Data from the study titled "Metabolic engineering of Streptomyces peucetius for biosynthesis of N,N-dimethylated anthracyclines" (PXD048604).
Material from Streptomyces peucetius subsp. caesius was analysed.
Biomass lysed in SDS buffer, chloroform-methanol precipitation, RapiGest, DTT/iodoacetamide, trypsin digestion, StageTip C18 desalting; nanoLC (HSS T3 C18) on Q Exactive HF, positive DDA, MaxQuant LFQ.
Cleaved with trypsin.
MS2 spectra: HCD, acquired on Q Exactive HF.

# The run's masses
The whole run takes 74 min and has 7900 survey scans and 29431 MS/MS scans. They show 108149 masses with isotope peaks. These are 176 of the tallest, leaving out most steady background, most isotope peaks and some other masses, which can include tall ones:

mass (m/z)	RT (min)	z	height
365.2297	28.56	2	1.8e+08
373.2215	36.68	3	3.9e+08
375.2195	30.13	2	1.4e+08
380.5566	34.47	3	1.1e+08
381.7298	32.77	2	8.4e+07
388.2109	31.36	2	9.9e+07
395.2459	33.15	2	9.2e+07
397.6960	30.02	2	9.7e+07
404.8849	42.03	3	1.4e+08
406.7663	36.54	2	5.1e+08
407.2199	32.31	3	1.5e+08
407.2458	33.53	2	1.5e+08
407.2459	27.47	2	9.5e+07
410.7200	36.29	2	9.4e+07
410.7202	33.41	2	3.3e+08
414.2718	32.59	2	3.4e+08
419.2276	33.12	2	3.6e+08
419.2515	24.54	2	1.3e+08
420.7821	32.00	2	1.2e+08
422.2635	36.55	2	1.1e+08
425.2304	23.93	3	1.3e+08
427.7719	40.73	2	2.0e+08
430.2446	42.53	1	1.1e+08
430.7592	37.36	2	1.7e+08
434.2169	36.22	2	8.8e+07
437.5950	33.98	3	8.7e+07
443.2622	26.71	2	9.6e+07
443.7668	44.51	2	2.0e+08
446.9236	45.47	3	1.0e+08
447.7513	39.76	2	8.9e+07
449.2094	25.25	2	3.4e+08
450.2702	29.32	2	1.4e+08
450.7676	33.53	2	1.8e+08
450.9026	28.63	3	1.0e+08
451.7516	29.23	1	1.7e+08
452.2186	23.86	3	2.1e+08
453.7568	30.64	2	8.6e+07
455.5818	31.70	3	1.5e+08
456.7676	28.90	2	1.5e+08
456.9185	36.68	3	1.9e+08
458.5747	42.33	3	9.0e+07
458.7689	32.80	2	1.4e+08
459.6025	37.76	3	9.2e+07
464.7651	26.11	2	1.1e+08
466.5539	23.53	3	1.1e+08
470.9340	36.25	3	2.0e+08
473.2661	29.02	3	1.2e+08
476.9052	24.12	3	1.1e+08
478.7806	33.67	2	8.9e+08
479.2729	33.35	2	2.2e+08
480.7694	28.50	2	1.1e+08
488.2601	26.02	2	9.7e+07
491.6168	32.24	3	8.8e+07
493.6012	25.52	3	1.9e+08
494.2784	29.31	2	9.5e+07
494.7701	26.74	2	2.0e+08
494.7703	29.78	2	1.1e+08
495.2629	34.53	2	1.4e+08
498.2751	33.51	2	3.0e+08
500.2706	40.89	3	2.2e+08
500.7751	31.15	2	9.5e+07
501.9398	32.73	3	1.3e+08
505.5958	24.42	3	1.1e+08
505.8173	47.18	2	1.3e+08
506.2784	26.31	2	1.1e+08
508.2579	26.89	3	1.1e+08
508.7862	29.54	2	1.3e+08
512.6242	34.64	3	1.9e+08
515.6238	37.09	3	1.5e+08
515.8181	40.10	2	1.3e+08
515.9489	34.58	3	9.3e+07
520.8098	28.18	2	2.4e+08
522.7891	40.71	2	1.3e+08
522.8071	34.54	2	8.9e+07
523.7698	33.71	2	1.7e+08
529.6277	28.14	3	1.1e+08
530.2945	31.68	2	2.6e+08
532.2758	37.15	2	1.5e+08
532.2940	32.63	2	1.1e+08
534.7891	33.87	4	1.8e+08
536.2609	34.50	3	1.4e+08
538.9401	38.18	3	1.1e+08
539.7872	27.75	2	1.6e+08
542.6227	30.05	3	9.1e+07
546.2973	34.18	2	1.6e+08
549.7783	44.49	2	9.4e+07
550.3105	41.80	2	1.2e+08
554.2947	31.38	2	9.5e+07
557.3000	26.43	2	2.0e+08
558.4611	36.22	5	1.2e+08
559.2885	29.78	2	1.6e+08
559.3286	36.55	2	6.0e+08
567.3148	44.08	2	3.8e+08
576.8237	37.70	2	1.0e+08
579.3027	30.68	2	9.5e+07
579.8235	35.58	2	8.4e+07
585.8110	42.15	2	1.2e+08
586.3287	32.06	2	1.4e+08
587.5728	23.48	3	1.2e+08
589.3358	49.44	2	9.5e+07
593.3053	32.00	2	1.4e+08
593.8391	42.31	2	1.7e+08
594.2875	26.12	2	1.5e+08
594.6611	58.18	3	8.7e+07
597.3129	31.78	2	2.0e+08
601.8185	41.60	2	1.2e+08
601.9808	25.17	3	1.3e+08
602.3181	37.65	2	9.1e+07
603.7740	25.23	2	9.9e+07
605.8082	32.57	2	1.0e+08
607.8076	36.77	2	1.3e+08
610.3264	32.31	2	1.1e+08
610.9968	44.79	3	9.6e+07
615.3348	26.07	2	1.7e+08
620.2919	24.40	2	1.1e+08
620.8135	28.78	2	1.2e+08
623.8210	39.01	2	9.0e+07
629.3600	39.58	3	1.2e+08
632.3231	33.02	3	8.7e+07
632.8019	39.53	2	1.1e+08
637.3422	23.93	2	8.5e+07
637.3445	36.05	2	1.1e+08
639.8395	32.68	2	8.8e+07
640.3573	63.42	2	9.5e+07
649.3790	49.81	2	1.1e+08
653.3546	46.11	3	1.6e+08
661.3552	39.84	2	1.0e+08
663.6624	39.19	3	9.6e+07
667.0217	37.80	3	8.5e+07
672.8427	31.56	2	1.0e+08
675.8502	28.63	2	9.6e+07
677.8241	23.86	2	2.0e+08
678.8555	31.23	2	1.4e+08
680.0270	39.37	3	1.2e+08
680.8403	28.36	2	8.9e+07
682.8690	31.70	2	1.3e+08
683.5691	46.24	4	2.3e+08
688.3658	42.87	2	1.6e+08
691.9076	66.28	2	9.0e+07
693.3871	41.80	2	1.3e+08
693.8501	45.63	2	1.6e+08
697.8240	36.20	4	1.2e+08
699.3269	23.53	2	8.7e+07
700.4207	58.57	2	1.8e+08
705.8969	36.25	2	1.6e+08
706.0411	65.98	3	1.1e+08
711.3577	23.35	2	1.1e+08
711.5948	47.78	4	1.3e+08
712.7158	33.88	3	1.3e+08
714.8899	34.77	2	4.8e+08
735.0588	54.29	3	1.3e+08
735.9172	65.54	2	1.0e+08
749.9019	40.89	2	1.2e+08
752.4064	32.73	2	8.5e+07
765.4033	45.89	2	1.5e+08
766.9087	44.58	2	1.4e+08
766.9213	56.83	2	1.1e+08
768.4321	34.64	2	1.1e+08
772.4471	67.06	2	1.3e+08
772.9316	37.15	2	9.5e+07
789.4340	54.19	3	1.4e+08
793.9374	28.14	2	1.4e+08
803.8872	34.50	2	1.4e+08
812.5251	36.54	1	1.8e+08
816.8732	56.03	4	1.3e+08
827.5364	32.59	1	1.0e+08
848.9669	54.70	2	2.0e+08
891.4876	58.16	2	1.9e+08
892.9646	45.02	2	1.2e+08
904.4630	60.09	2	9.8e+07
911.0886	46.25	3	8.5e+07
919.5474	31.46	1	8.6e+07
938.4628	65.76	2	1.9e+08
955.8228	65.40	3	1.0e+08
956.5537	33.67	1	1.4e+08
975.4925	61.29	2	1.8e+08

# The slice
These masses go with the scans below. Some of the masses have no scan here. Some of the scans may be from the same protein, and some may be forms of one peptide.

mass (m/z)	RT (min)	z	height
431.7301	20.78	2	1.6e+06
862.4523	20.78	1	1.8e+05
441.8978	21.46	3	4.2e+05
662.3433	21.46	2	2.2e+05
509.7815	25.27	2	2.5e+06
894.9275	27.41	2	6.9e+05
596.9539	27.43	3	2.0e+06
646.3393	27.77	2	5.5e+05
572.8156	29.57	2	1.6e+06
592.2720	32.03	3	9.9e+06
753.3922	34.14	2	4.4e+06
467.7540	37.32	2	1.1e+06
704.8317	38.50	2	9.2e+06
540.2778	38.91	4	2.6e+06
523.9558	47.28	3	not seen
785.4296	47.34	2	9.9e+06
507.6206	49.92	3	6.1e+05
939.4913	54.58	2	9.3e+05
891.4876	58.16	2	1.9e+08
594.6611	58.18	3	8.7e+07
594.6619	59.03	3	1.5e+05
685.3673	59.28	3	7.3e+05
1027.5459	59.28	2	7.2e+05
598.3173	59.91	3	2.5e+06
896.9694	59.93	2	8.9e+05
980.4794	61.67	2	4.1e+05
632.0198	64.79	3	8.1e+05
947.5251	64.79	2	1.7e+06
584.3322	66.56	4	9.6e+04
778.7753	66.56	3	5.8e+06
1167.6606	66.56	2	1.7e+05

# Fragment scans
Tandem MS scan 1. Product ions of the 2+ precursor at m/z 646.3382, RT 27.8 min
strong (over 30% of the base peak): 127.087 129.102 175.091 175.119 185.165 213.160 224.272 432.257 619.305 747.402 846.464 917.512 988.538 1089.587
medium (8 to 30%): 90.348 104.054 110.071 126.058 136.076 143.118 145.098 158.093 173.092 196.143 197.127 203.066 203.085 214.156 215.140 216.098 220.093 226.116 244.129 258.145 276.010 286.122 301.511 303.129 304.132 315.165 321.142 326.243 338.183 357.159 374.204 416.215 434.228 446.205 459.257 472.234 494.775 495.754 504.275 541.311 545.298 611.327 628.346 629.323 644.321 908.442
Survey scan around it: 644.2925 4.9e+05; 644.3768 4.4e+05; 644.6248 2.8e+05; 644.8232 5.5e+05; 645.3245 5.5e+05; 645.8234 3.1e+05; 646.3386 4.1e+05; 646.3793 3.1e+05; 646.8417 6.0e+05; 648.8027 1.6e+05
Rank 1: AMTAAVKDEISR
Confidence in the match: 99%
Source protein: Probable cell division protein WhiA (whiA, A0ABY6I3F5)
Labelled peaks:
104.05  imm M
145.10  int. TA-28
158.09  y1-17
173.09  int. TA
175.09  a2
175.12  y1
203.09  b2
244.13  int. KD
286.12  b3-18
304.13  b3
357.16  b4-18
374.20  y6^2
446.21  b5
459.26  y8^2
494.78  y9^2
504.28  y4
545.30  y10^2
619.31  y5
747.40  y6
846.46  y7
917.51  y8
988.54  y9
1089.59  y10

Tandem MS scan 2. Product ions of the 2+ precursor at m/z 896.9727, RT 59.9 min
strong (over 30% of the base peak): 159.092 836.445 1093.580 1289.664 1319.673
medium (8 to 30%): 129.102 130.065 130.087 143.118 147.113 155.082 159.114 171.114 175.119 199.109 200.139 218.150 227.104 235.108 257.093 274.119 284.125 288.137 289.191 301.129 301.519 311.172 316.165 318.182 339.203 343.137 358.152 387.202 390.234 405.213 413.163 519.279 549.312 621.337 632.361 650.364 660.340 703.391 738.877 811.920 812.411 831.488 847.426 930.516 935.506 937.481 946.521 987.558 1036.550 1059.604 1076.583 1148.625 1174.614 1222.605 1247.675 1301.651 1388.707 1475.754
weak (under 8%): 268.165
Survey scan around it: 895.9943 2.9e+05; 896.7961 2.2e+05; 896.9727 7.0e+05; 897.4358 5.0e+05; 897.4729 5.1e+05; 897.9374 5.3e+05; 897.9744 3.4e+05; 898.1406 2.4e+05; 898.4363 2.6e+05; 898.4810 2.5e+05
Rank 1: VAFSVDDIDKALETAAK
Confidence in the match: 99%
Labelled peaks:
129.10  y1-18
130.09  y1-17
143.12  a2
147.11  y1
171.11  b2
200.14  y2-18
218.15  y2
289.19  y3
318.18  b3
387.20  b4-18
390.23  y4
405.21  b4
519.28  y5
632.36  y6
703.39  y7
811.92  y15^2
831.49  y8
847.43  b8
946.52  y9
1059.60  y10
1174.61  y11
1289.66  y12
1388.71  y13
1475.75  y14
Probably co-isolated: WSSNPEGTVWTFNLR, charge 2, m/z 897.43; its peaks: y1 175.12, b2 274.12, y4 549.31, y5 650.36, y6 836.45, y7 935.51, y8 1036.55, y9 1093.58, y11 1319.67

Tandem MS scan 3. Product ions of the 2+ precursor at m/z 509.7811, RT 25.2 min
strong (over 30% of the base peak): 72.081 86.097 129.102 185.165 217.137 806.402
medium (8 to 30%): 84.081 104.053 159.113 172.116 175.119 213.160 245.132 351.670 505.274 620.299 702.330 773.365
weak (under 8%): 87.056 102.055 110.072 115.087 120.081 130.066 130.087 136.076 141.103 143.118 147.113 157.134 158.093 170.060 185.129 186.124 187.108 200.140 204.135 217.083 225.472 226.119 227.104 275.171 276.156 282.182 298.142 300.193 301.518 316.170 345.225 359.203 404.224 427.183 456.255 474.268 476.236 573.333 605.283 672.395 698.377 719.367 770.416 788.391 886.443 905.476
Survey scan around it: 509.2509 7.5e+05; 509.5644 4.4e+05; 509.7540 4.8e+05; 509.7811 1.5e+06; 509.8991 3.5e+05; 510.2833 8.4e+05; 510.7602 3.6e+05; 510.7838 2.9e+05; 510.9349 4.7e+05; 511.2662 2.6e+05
Rank 1: IVSVDTSAAR
Confidence in the match: 99%
Labelled peaks:
72.08  imm V
86.10  imm L/I
158.09  y1-17
159.11  int. VS-28
175.12  y1
185.17  a2
187.11  int. VS
213.16  b2
217.08  int. DT
282.18  b3-18
300.19  b3
351.67  y7-17^2
404.22  y4
505.27  y5
620.30  y6
719.37  y7
788.39  y8-18
806.40  y8
905.48  y9

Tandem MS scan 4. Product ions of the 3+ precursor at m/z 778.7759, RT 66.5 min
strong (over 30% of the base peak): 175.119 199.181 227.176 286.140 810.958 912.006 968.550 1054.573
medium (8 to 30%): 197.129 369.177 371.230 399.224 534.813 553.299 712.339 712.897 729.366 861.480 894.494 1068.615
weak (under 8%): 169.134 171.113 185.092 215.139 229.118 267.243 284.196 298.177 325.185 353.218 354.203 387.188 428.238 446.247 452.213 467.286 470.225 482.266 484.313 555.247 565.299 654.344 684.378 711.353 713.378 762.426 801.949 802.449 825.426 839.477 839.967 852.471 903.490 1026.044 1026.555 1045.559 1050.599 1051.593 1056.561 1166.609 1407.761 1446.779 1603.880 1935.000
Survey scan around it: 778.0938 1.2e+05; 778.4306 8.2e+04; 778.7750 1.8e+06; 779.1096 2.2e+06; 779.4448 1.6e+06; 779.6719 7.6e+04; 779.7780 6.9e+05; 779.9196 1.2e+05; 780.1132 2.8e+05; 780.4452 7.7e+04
Rank 1: LIGDLTTPVGALDLLLPGERDR
Confidence in the match: 99%
Labelled peaks:
169.13  int. PV-28
171.11  int. IG
175.12  y1
197.13  int. PV
199.18  a2
215.14  int. LT
227.18  b2
229.12  int. DL
284.20  b3
286.14  int. IGD
298.18  int. TPV
325.19  int. PVGA
371.23  a4
387.19  int. GDLT
399.22  b4
428.24  y3-18
446.25  y3
534.81  y9^2
553.30  int. PVGALD
684.38  y19^3
711.35  y6-18
712.34  y6-17
712.90  y13^2
729.37  y6
762.43  y14^2
801.95  y15-18^2
802.45  y15-17^2
810.96  y15^2
825.43  y7-17
852.47  y16-18^2
861.48  y16^2
903.49  y17-17^2
912.01  y17^2
968.55  y18^2
1045.56  y20-18^2
1050.60  y9-18
1051.59  y9-17
1054.57  y20^2
1068.62  y9
1166.61  y10-17
1407.76  y13-17
1603.88  y15-17

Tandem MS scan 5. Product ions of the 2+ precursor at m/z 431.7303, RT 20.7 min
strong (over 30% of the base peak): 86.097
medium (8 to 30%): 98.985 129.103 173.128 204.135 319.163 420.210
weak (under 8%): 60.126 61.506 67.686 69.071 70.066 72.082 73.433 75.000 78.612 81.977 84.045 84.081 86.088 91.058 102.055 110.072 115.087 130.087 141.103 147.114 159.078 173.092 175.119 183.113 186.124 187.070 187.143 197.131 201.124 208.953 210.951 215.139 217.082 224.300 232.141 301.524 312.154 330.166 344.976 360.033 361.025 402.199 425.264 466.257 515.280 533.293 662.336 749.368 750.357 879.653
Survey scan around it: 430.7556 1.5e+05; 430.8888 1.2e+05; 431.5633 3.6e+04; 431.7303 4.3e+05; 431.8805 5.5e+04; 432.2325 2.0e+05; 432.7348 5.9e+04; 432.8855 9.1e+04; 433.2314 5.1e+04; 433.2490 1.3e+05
Rank 1: ISELTN[+0.9840]GK
Confidence in the match: 99%
Labelled peaks:
84.05  imm E-18
84.08  imm K-17
86.10  imm L/I
102.06  imm E
129.10  y1-18
130.09  y1-17
147.11  y1
173.13  a2
183.11  b2-18
186.12  y2-18
187.14  int. LT-28
197.13  int. LT-18
201.12  b2
204.14  y2
215.14  int. LT
217.08  int. SE
312.15  b3-18
319.16  y3
330.17  b3
402.20  y4-18
420.21  y4
515.28  y5-18
533.29  y5
662.34  y6
749.37  y7

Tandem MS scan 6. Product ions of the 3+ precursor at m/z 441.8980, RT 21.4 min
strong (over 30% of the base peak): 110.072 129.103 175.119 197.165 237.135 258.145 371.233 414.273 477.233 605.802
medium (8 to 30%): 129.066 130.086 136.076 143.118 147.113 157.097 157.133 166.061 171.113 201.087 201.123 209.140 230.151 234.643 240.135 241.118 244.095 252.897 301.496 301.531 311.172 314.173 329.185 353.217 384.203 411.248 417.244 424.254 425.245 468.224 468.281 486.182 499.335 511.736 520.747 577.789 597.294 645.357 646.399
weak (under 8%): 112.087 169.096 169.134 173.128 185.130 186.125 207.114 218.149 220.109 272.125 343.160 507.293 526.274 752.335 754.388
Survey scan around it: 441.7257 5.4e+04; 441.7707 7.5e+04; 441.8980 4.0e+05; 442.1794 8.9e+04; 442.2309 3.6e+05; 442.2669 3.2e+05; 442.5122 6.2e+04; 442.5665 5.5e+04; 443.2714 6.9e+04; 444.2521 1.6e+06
Rank 1: LGLSPSEGDHRR
Confidence in the match: 99%
Source protein: Response regulator transcription factor (OGH68_21410, A0ABY6IC37)
Labelled peaks:
110.07  imm H
112.09  imm R-17
143.12  a2
171.11  b2
175.12  y1
234.64  y3^2
240.14  int. GLS-18
258.15  int. GLS
272.13  int. SPS
353.22  b4-18
371.23  b4
468.22  y8-18^2
468.28  b5
477.23  y8^2
486.18  int. PSEGD
511.74  y9-18^2
520.75  y9^2
597.29  y11-17^2
605.80  y11^2
752.34  y6-17

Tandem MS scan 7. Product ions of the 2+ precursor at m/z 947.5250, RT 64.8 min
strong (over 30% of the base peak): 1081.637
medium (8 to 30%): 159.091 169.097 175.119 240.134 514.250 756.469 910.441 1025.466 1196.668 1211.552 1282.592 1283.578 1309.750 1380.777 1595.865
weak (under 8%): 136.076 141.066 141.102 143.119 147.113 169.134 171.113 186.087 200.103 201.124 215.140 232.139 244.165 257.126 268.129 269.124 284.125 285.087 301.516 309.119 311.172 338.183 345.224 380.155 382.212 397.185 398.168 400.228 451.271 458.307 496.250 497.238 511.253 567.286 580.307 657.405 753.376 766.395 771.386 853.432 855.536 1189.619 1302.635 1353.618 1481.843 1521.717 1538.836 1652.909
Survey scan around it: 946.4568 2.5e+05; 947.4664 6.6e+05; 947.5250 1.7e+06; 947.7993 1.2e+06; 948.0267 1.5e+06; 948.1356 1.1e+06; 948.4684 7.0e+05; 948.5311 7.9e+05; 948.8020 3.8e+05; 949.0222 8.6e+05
Rank 1: VAQGGTALDPEVVAQLLGR
Confidence in the match: 99%
Source protein: Response regulator transcription factor (OGH68_21410, A0ABY6IC37)
Labelled peaks:
143.12  a2
171.11  b2
175.12  y1
186.09  int. QG
200.10  int. AQ
232.14  y2
257.13  int. AQG
338.18  b4-18
345.22  y3
458.31  y4
496.25  b6-18
497.24  b6-17
567.29  b7-18
657.41  y6
756.47  y7
855.54  y8
1081.64  y10
1196.67  y11
1309.75  y12
1380.78  y13
1481.84  y14
1538.84  y15
1595.87  y16

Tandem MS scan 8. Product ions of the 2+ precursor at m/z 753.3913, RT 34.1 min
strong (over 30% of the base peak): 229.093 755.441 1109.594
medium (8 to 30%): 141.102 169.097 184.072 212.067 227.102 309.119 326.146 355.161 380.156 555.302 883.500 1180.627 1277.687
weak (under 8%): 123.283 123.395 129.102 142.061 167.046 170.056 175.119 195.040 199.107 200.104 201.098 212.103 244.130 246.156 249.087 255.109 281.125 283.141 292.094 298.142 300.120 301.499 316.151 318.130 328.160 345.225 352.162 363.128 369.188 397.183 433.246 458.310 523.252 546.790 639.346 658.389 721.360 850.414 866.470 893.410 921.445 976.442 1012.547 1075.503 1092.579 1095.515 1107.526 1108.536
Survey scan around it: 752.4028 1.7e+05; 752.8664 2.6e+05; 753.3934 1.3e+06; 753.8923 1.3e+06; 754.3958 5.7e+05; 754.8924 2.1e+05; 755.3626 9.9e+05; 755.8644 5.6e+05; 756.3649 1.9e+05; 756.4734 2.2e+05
Rank 1: NNPAPEQPAELVAR
Confidence in the match: 99%
Labelled peaks:
141.10  int. PA-28
169.10  int. PA
175.12  y1
199.11  int. PE-28
201.10  a2
212.07  b2-17
212.10  int. NP
227.10  int. PE
229.09  b2
246.16  y2
283.14  int. NPA
298.14  int. APE
309.12  b3-17
326.15  b3
345.23  y3
355.16  int. PEQ
369.19  a4
380.16  b4-17
397.18  b4
433.25  y8-18^2
458.31  y4
523.25  int. PAPEQ
546.79  y10-17^2
555.30  y10^2
639.35  y12^2
658.39  y6
755.44  y7
866.47  y8-17
883.50  y8
1012.55  y9
1109.59  y10
1180.63  y11
1277.69  y12
Probably co-isolated: AQQAWAETNPYAR, charge 2, m/z 753.36; its peaks: b2 200.10, b3 328.16, y6 721.36, y8 921.45, y9 1107.53

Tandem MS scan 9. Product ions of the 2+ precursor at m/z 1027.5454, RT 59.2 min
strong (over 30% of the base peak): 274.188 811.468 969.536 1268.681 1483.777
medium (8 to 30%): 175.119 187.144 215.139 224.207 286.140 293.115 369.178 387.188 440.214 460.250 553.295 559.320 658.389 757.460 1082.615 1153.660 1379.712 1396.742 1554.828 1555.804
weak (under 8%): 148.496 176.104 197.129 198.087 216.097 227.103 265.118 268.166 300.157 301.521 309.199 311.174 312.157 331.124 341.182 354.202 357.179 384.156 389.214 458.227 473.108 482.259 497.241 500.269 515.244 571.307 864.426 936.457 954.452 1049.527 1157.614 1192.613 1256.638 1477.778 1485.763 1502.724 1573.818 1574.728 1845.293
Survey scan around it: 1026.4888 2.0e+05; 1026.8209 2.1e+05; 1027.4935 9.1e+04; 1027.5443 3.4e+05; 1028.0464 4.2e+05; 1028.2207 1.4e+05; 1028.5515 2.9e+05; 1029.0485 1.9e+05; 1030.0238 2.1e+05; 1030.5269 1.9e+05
Rank 1: TIGDLASQDALPDVVVADVR
Confidence in the match: 99%
Source protein: Response regulator transcription factor (OGH68_21410, A0ABY6IC37)
Labelled peaks:
175.12  y1
187.14  a2
197.13  b2-18
198.09  int. SQ-18
215.14  b2
216.10  int. SQ
274.19  y2
286.14  int. IGD
300.16  int. DLA
312.16  int. PDV
331.12  int. SQD
357.18  int. GDLA
369.18  b4-18
387.19  b4
389.21  y3
460.25  y4
482.26  b5-18
500.27  b5
553.30  b6-18
559.32  y5
571.31  b6
658.39  y6
757.46  y7
954.45  b10-18
969.54  y9
1082.62  y10
1153.66  y11
1268.68  y12
1379.71  y13-17
1396.74  y13
1483.78  y14
1554.83  y15

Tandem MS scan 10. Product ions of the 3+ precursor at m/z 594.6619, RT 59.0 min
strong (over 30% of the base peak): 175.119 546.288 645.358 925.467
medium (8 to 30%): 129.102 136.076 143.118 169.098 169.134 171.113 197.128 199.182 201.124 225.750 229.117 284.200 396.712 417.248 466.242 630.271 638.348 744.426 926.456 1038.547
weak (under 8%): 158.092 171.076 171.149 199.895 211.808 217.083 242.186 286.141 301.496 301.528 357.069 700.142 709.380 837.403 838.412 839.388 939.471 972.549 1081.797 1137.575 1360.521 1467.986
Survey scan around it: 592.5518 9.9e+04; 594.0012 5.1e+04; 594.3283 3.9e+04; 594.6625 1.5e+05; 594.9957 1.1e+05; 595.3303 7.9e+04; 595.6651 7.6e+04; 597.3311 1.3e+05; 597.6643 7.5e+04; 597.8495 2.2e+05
Rank 1: VPVPTGSATDLVVELER
Confidence in the match: 99%
Labelled peaks:
158.09  y1-17
169.13  a2
175.12  y1
197.13  b2
201.12  int. DL-28
217.08  int. TD
229.12  int. DL
417.25  y3
546.29  y4
638.35  b7
645.36  y5
744.43  y6
925.47  b10
972.55  y8
1038.55  b11

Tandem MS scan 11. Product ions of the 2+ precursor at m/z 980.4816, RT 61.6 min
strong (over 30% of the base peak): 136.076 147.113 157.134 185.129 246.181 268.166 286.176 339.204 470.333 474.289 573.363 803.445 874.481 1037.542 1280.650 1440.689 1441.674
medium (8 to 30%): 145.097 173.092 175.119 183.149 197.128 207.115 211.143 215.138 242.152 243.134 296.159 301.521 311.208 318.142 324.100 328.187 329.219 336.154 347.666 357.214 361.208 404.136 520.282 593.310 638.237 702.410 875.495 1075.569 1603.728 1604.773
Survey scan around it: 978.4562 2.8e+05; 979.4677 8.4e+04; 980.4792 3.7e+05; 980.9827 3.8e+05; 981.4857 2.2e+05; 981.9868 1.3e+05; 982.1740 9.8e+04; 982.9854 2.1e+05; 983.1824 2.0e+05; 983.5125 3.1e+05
Rank 1: ALTAYC[+57.0215]GWYATEVLDVK
Confidence in the match: 99%
Labelled peaks:
136.08  imm Y
145.10  int. TA-28
147.11  y1
157.13  a2
173.09  int. TA
185.13  b2
197.13  int. LT-18
215.14  int. LT
246.18  y2
268.17  b3-18
286.18  b3
318.14  int. TAY-18
324.10  int. YC[+57.0215]
328.19  int. VLD
329.22  a4
336.15  int. TAY
339.20  b4-18
357.21  b4
361.21  y3
404.14  int. C[+57.0215]GW
474.29  y4
520.28  b5
573.36  y5
702.41  y6
803.45  y7
874.48  y8
1037.54  y9
1280.65  y11
1440.69  y12
1603.73  y13

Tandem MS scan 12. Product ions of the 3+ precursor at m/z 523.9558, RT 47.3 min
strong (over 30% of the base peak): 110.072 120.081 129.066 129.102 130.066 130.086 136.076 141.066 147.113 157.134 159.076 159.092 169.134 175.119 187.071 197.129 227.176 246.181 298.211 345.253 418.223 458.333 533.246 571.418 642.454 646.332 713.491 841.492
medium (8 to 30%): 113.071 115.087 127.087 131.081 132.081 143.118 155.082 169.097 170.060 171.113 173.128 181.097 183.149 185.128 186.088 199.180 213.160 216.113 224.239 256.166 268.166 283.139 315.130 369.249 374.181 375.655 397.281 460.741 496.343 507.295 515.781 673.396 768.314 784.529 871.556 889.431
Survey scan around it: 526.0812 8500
Rank 1: AGGEEGPTSAAAILVVK
Confidence in the match: 99%
Labelled peaks:
129.07  b2
129.10  y1-18
130.09  y1-17
147.11  y1
173.13  y3^2
186.09  b3
246.18  y2
256.17  int. AAI
298.21  int. AIL
315.13  b4
345.25  y3
369.25  int. AAIL
397.28  int. AILV
458.33  y4
571.42  y5
642.45  y6
713.49  y7
768.31  b9-18
784.53  y8
871.56  y9

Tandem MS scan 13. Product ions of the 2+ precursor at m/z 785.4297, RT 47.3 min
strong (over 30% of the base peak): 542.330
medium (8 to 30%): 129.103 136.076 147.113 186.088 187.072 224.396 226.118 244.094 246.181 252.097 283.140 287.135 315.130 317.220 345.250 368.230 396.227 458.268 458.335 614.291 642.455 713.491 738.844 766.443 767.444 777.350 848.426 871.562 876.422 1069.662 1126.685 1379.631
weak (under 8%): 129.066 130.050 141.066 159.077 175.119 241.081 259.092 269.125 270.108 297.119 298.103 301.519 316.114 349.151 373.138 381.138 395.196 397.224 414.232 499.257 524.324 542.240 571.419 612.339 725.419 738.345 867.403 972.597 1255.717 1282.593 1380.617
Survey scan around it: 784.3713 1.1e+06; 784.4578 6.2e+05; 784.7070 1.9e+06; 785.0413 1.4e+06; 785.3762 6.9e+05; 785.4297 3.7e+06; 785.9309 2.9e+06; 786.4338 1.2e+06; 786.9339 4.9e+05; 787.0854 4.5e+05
The same neutral mass as scan 12, in a different charge state and at about the same time. The peaks in common include scan 12's y1, y2, y3, y4, y5, y6, y7 and y9.
Rank 1: AGGEEGPTSAAAILVVK
Confidence in the match: 99%
Labelled peaks:
129.07  b2
129.10  y1-18
147.11  y1
186.09  b3
244.09  int. GGE
246.18  y2
287.14  a4
297.12  b4-18
298.10  int. GEE-18
315.13  b4
316.11  int. GEE
345.25  y3
373.14  int. GGEE
458.34  y4
571.42  y5
642.46  y6
713.49  y7
871.56  y9
1069.66  y11
1126.69  y12
1255.72  y13

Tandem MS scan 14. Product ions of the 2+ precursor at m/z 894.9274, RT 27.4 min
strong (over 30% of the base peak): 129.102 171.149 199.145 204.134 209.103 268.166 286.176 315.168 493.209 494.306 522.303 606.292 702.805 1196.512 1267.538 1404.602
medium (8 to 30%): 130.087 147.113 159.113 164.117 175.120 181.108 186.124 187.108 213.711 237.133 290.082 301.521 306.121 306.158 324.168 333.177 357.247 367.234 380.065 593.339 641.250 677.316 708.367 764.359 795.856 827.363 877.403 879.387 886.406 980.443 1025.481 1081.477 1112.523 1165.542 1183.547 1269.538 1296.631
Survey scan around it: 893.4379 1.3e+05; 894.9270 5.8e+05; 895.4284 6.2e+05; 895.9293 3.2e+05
Rank 1: VVSVHADTTDSAIC[+57.0215]EGK
Confidence in the match: 99%
Labelled peaks:
129.10  y1-18
130.09  y1-17
147.11  y1
171.15  a2
181.11  int. HA-28
186.12  y2-18
187.11  y2-17
199.15  b2
204.13  y2
209.10  int. HA
237.13  int. VH
268.17  b3-18
286.18  b3
290.08  int. C[+57.0215]E
306.16  int. SVH-18
315.17  y3-18
324.17  int. SVH
333.18  y3
367.23  b4-18
493.21  y4
494.31  a5
522.30  b5
593.34  b6
606.29  y5
702.81  y13^2
708.37  b7
764.36  y7
795.86  y15^2
879.39  y8
886.41  parent-17^2
980.44  y9
1025.48  b10
1081.48  y10
1112.52  b11
1165.54  b12-18
1183.55  b12
1196.51  y11
1267.54  y12
1296.63  b13
1404.60  y13

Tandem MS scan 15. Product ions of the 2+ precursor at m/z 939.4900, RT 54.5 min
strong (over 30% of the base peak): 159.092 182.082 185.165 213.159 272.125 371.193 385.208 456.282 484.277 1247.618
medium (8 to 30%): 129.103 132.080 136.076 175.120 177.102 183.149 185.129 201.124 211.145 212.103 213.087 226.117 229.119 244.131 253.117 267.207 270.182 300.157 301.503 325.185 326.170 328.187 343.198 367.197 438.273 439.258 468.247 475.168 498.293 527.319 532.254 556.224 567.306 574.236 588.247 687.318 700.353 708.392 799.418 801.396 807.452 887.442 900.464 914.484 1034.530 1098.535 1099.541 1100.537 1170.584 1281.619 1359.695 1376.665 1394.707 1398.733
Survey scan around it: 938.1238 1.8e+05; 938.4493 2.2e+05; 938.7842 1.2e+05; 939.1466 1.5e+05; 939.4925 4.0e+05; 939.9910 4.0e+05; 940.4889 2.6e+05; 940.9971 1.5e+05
Rank 1: IVDGVITEEDVKVVEAY
Confidence in the match: 99%
Labelled peaks:
136.08  imm Y
182.08  y1
185.17  a2
213.16  b2
253.12  y2
270.18  int. GVI
272.13  int. VDG
300.16  int. VEA
328.19  b3
343.20  int. DVK
367.20  b4-18
371.19  int. VDGV
385.21  b4
456.28  a5
475.17  int. TEED
484.28  b5
708.39  y6
807.45  y7
1170.58  b11
1281.62  y11
1394.71  y12

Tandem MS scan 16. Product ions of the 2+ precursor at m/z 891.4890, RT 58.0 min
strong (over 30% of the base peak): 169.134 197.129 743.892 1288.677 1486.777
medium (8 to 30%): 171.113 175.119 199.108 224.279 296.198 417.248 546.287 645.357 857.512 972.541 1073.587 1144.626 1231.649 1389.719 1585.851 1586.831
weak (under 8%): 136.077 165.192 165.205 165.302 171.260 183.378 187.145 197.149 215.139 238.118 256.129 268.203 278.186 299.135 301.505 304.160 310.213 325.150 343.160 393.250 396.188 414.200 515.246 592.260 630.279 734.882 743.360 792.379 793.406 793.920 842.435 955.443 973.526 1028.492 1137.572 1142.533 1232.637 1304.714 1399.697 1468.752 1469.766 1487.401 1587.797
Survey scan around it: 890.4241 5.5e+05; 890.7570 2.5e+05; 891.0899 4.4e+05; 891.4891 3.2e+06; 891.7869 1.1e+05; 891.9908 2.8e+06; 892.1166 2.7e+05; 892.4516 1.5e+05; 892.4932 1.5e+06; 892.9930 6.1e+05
The same neutral mass as scan 10, at another charge. Shared peaks include that scan's b2, y1, y3, y4, y5 and y8.
Rank 1: VPVPTGSATDLVVELER
Confidence in the match: 99%
Labelled peaks:
169.13  a2
171.11  int. PT-28
175.12  y1
197.13  b2
199.11  int. PT
238.12  int. PTG-18
256.13  int. PTG
268.20  a3
278.19  b3-18
296.20  b3
304.16  y2
343.16  int. PTGS
393.25  b4
414.20  int. PTGSA
417.25  y3
515.25  int. PTGSAT
546.29  y4
645.36  y5
734.88  y14-18^2
743.89  y14^2
857.51  y7
972.54  y8
1073.59  y9
1144.63  y10
1231.65  y11
1288.68  y12
1389.72  y13
1468.75  y14-18
1469.77  y14-17
1486.78  y14
1585.85  y15

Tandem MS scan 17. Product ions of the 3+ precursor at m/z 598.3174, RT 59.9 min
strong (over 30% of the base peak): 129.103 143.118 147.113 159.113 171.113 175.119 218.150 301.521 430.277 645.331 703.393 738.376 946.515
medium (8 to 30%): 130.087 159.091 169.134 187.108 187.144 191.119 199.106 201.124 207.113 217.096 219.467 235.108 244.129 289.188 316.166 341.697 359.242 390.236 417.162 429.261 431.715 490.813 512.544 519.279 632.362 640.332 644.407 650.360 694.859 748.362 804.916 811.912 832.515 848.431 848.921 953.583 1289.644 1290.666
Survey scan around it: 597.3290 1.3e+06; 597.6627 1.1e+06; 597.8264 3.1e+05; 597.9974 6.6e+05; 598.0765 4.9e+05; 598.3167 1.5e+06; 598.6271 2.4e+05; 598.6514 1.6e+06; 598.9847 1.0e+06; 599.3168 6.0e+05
Same neutral mass as scan 2, at another charge and at about the same time. Shared peaks include that scan's y3, y4, y5, y6, y7, y9, y12 and y15^2.
Rank 1: VAFSVDDIDKALETAAK
Confidence in the match: 99%
Labelled peaks:
129.10  y1-18
130.09  y1-17
143.12  a2
147.11  y1
171.11  b2
187.11  y4-17^2
201.12  y2-17
207.11  int. FS-28
217.10  int. FS-18
218.15  y2
235.11  int. FS
244.13  int. DK
289.19  y3
390.24  y4
417.16  int. SVDD
519.28  y5
632.36  y6
645.33  y12^2
694.86  y13^2
703.39  y7
738.38  y14^2
811.91  y15^2
946.52  y9
1289.64  y12

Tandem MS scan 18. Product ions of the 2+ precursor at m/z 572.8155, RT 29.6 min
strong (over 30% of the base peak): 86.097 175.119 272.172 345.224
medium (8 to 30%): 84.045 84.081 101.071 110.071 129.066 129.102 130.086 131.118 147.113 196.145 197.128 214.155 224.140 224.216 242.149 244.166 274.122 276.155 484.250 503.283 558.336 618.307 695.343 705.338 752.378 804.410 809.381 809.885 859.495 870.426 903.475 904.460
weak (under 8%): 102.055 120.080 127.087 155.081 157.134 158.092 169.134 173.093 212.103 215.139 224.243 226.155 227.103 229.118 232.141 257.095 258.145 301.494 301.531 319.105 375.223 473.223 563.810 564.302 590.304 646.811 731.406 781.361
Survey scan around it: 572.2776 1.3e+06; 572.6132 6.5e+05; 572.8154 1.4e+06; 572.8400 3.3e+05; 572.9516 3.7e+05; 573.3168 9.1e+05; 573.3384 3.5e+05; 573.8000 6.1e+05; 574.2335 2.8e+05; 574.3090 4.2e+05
Rank 1: QLVVSDGAVEK
Confidence in the match: 99%
Source protein: Response regulator transcription factor (OGH68_21410, A0ABY6IC37)
Labelled peaks:
84.05  imm E-18
84.08  imm K-17
86.10  imm L/I
101.07  a1
102.06  imm E
129.10  y1-18
130.09  y1-17
147.11  y1
214.16  a2
224.14  b2-18
242.15  b2
258.15  y2-18
276.16  y2
375.22  y3
503.28  y5
563.81  parent-18^2
564.30  parent-17^2
618.31  y6
705.34  y7
804.41  y8
903.48  y9

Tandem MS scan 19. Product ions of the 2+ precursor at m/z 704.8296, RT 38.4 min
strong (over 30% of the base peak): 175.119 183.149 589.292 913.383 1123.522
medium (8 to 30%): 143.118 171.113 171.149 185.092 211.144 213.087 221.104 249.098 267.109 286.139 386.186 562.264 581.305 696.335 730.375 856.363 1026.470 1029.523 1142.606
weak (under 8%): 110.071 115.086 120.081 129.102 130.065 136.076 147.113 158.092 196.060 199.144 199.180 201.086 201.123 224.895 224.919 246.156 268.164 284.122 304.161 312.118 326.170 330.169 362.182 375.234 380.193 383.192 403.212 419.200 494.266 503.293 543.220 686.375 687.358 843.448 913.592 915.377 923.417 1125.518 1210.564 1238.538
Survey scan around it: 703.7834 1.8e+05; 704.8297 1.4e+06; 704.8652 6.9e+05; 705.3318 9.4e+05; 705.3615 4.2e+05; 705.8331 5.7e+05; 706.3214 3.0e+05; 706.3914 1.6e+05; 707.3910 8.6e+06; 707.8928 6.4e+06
Rank 1: VADPIGC[+57.0215]DSFTAR
Confidence in the match: 99%
Labelled peaks:
120.08  imm F
143.12  a2
158.09  y1-17
171.11  b2
175.12  y1
183.15  int. PI-28
185.09  int. DP-28
211.14  int. PI
213.09  int. DP
246.16  y2
268.16  int. PIG
284.12  int. ADP
286.14  b3
326.17  int. DPI
383.19  b4
543.22  int. PIGC[+57.0215]D
562.26  y10^2
581.31  y5
696.34  y6
856.36  y7
913.38  y8
1026.47  y9
1123.52  y10
1238.54  y11

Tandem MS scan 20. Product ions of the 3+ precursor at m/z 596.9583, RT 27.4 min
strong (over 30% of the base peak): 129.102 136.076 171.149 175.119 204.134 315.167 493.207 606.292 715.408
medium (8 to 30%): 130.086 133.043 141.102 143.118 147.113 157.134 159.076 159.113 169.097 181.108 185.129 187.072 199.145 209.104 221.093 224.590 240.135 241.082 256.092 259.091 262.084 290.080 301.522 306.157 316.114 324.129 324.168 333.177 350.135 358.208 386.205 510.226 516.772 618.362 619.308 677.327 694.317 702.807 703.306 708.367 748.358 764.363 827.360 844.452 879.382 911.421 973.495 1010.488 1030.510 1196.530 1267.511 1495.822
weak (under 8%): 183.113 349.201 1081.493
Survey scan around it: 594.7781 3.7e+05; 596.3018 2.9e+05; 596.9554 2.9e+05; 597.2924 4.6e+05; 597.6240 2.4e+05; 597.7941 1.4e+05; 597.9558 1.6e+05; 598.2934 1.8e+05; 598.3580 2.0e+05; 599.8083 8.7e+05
The same neutral mass as scan 14, at another charge and at about the same time. Shared peaks include scan 14's y2, y3, y4, y5, y7, y8, y10 and y13^2.
Rank 1: VVSVHADTTDSAIC[+57.0215]EGK
Confidence in the match: 90%
Labelled peaks:
129.10  y1-18
130.09  y1-17
133.04  imm C(cam)
147.11  y1
171.15  a2
199.15  b2
204.13  y2
306.16  int. SVH-18
315.17  y3-18
324.13  int. HAD
324.17  int. SVH
333.18  y3
493.21  y4
606.29  y5
677.33  y6
702.81  y13^2
703.31  y13^2 13C
708.37  b7
764.36  y7
879.38  y8
1081.49  y10

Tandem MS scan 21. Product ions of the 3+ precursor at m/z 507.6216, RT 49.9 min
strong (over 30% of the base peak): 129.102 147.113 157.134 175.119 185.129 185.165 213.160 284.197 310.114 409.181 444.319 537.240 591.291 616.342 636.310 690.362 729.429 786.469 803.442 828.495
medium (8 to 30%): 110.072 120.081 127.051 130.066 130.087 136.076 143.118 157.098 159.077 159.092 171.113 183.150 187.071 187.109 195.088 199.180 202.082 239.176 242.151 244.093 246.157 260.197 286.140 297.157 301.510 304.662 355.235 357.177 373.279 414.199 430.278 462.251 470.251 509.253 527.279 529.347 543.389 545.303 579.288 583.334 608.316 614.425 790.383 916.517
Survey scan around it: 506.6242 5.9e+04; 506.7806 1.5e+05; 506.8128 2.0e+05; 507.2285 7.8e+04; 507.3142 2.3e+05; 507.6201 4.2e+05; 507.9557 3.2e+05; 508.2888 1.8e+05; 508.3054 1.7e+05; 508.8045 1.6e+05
Rank 1: GHDVVAGVGDAVALIK
Confidence in the match: 99%
Source protein: Response regulator transcription factor (OGH68_21410, A0ABY6IC37)
Labelled peaks:
110.07  imm H
129.10  y1-18
130.09  y1-17
147.11  y1
195.09  b2
242.15  int. AVA
244.09  int. GDA
260.20  y2
284.20  int. VAL
286.14  int. DAV
310.11  b3
355.24  int. AVAL
357.18  int. DAVA
373.28  y3
409.18  b4
444.32  y4
543.39  y5
579.29  b6
608.32  a7
614.43  y6
636.31  b7
786.47  y8
Probably co-isolated: VLIVEVMGR, charge 2, m/z 508.30; its peaks: y1 175.12, b2 213.16, y4 462.25, y5 591.29, y6 690.36, y7 803.44

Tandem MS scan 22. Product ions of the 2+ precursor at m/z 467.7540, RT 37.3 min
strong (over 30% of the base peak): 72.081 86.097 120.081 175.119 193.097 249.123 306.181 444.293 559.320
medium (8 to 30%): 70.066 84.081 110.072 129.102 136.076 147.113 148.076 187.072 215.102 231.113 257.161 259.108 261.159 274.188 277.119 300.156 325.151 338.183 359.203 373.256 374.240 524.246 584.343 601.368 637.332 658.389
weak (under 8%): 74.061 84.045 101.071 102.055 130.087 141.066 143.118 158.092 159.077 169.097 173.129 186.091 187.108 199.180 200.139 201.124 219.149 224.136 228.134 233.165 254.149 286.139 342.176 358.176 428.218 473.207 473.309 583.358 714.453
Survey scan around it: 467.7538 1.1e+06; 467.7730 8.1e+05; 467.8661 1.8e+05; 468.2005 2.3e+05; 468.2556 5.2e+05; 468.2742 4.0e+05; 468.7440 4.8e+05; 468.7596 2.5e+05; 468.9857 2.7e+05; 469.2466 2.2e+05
Rank 1: EFVDAVVR
Confidence in the match: 99%
Source protein: Response regulator transcription factor (OGH68_21410, A0ABY6IC37)
Labelled peaks:
72.08  imm V
84.05  imm E-18
102.06  a1
120.08  imm F
158.09  y1-17
159.08  int. DA-28
175.12  y1
187.07  int. DA
187.11  int. VD-28
215.10  int. VD
249.12  a2
257.16  y2-17
259.11  b2-18
274.19  y2
277.12  b2
286.14  int. VDA
358.18  b3-18
373.26  y3
444.29  y4
473.21  b4-18
559.32  y5
658.39  y6

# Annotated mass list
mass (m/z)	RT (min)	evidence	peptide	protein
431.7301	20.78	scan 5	ISELTN[+0.9840]GK	-
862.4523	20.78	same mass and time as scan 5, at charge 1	ISELTN[+0.9840]GK	-
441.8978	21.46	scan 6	LGLSPSEGDHRR	Response regulator transcription factor (A0ABY6IC37)
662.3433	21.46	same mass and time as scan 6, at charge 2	LGLSPSEGDHRR	Response regulator transcription factor (A0ABY6IC37)
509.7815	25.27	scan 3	IVSVDTSAAR	-
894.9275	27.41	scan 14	VVSVHADTTDSAIC[+57.0215]EGK	-
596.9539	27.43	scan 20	VVSVHADTTDSAIC[+57.0215]EGK	-
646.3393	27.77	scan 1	AMTAAVKDEISR	whiA
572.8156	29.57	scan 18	QLVVSDGAVEK	Response regulator transcription factor (A0ABY6IC37)
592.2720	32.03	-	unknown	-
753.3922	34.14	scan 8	NNPAPEQPAELVAR	-
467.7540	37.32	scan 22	EFVDAVVR	Response regulator transcription factor (A0ABY6IC37)
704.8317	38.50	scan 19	VADPIGC[+57.0215]DSFTAR	-
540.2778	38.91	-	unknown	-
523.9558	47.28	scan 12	AGGEEGPTSAAAILVVK	-
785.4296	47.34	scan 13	AGGEEGPTSAAAILVVK	-
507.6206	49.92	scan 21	GHDVVAGVGDAVALIK	Response regulator transcription factor (A0ABY6IC37)
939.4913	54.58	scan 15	IVDGVITEEDVKVVEAY	-
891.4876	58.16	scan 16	VPVPTGSATDLVVELER	-
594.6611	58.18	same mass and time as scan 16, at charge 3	VPVPTGSATDLVVELER	-
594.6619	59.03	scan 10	VPVPTGSATDLVVELER	-
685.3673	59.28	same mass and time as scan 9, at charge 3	TIGDLASQDALPDVVVADVR	Response regulator transcription factor (A0ABY6IC37)
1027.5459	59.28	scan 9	TIGDLASQDALPDVVVADVR	Response regulator transcription factor (A0ABY6IC37)
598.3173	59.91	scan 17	VAFSVDDIDKALETAAK	-
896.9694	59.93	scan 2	VAFSVDDIDKALETAAK	-
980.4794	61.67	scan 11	ALTAYC[+57.0215]GWYATEVLDVK	-
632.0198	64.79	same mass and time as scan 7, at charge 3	VAQGGTALDPEVVAQLLGR	Response regulator transcription factor (A0ABY6IC37)
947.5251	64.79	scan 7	VAQGGTALDPEVVAQLLGR	Response regulator transcription factor (A0ABY6IC37)
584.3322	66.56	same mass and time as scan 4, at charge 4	LIGDLTTPVGALDLLLPGERDR	-
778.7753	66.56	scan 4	LIGDLTTPVGALDLLLPGERDR	-
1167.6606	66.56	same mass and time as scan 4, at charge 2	LIGDLTTPVGALDLLLPGERDR	-

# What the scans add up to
- Scans 6, 7, 9, 18, 21 and 22: 6 peptides of Response regulator transcription factor (OGH68_21410, A0ABY6IC37). These scans cover residues 28-63, 124-150, 183-193 and 202-213 of its 223 residues.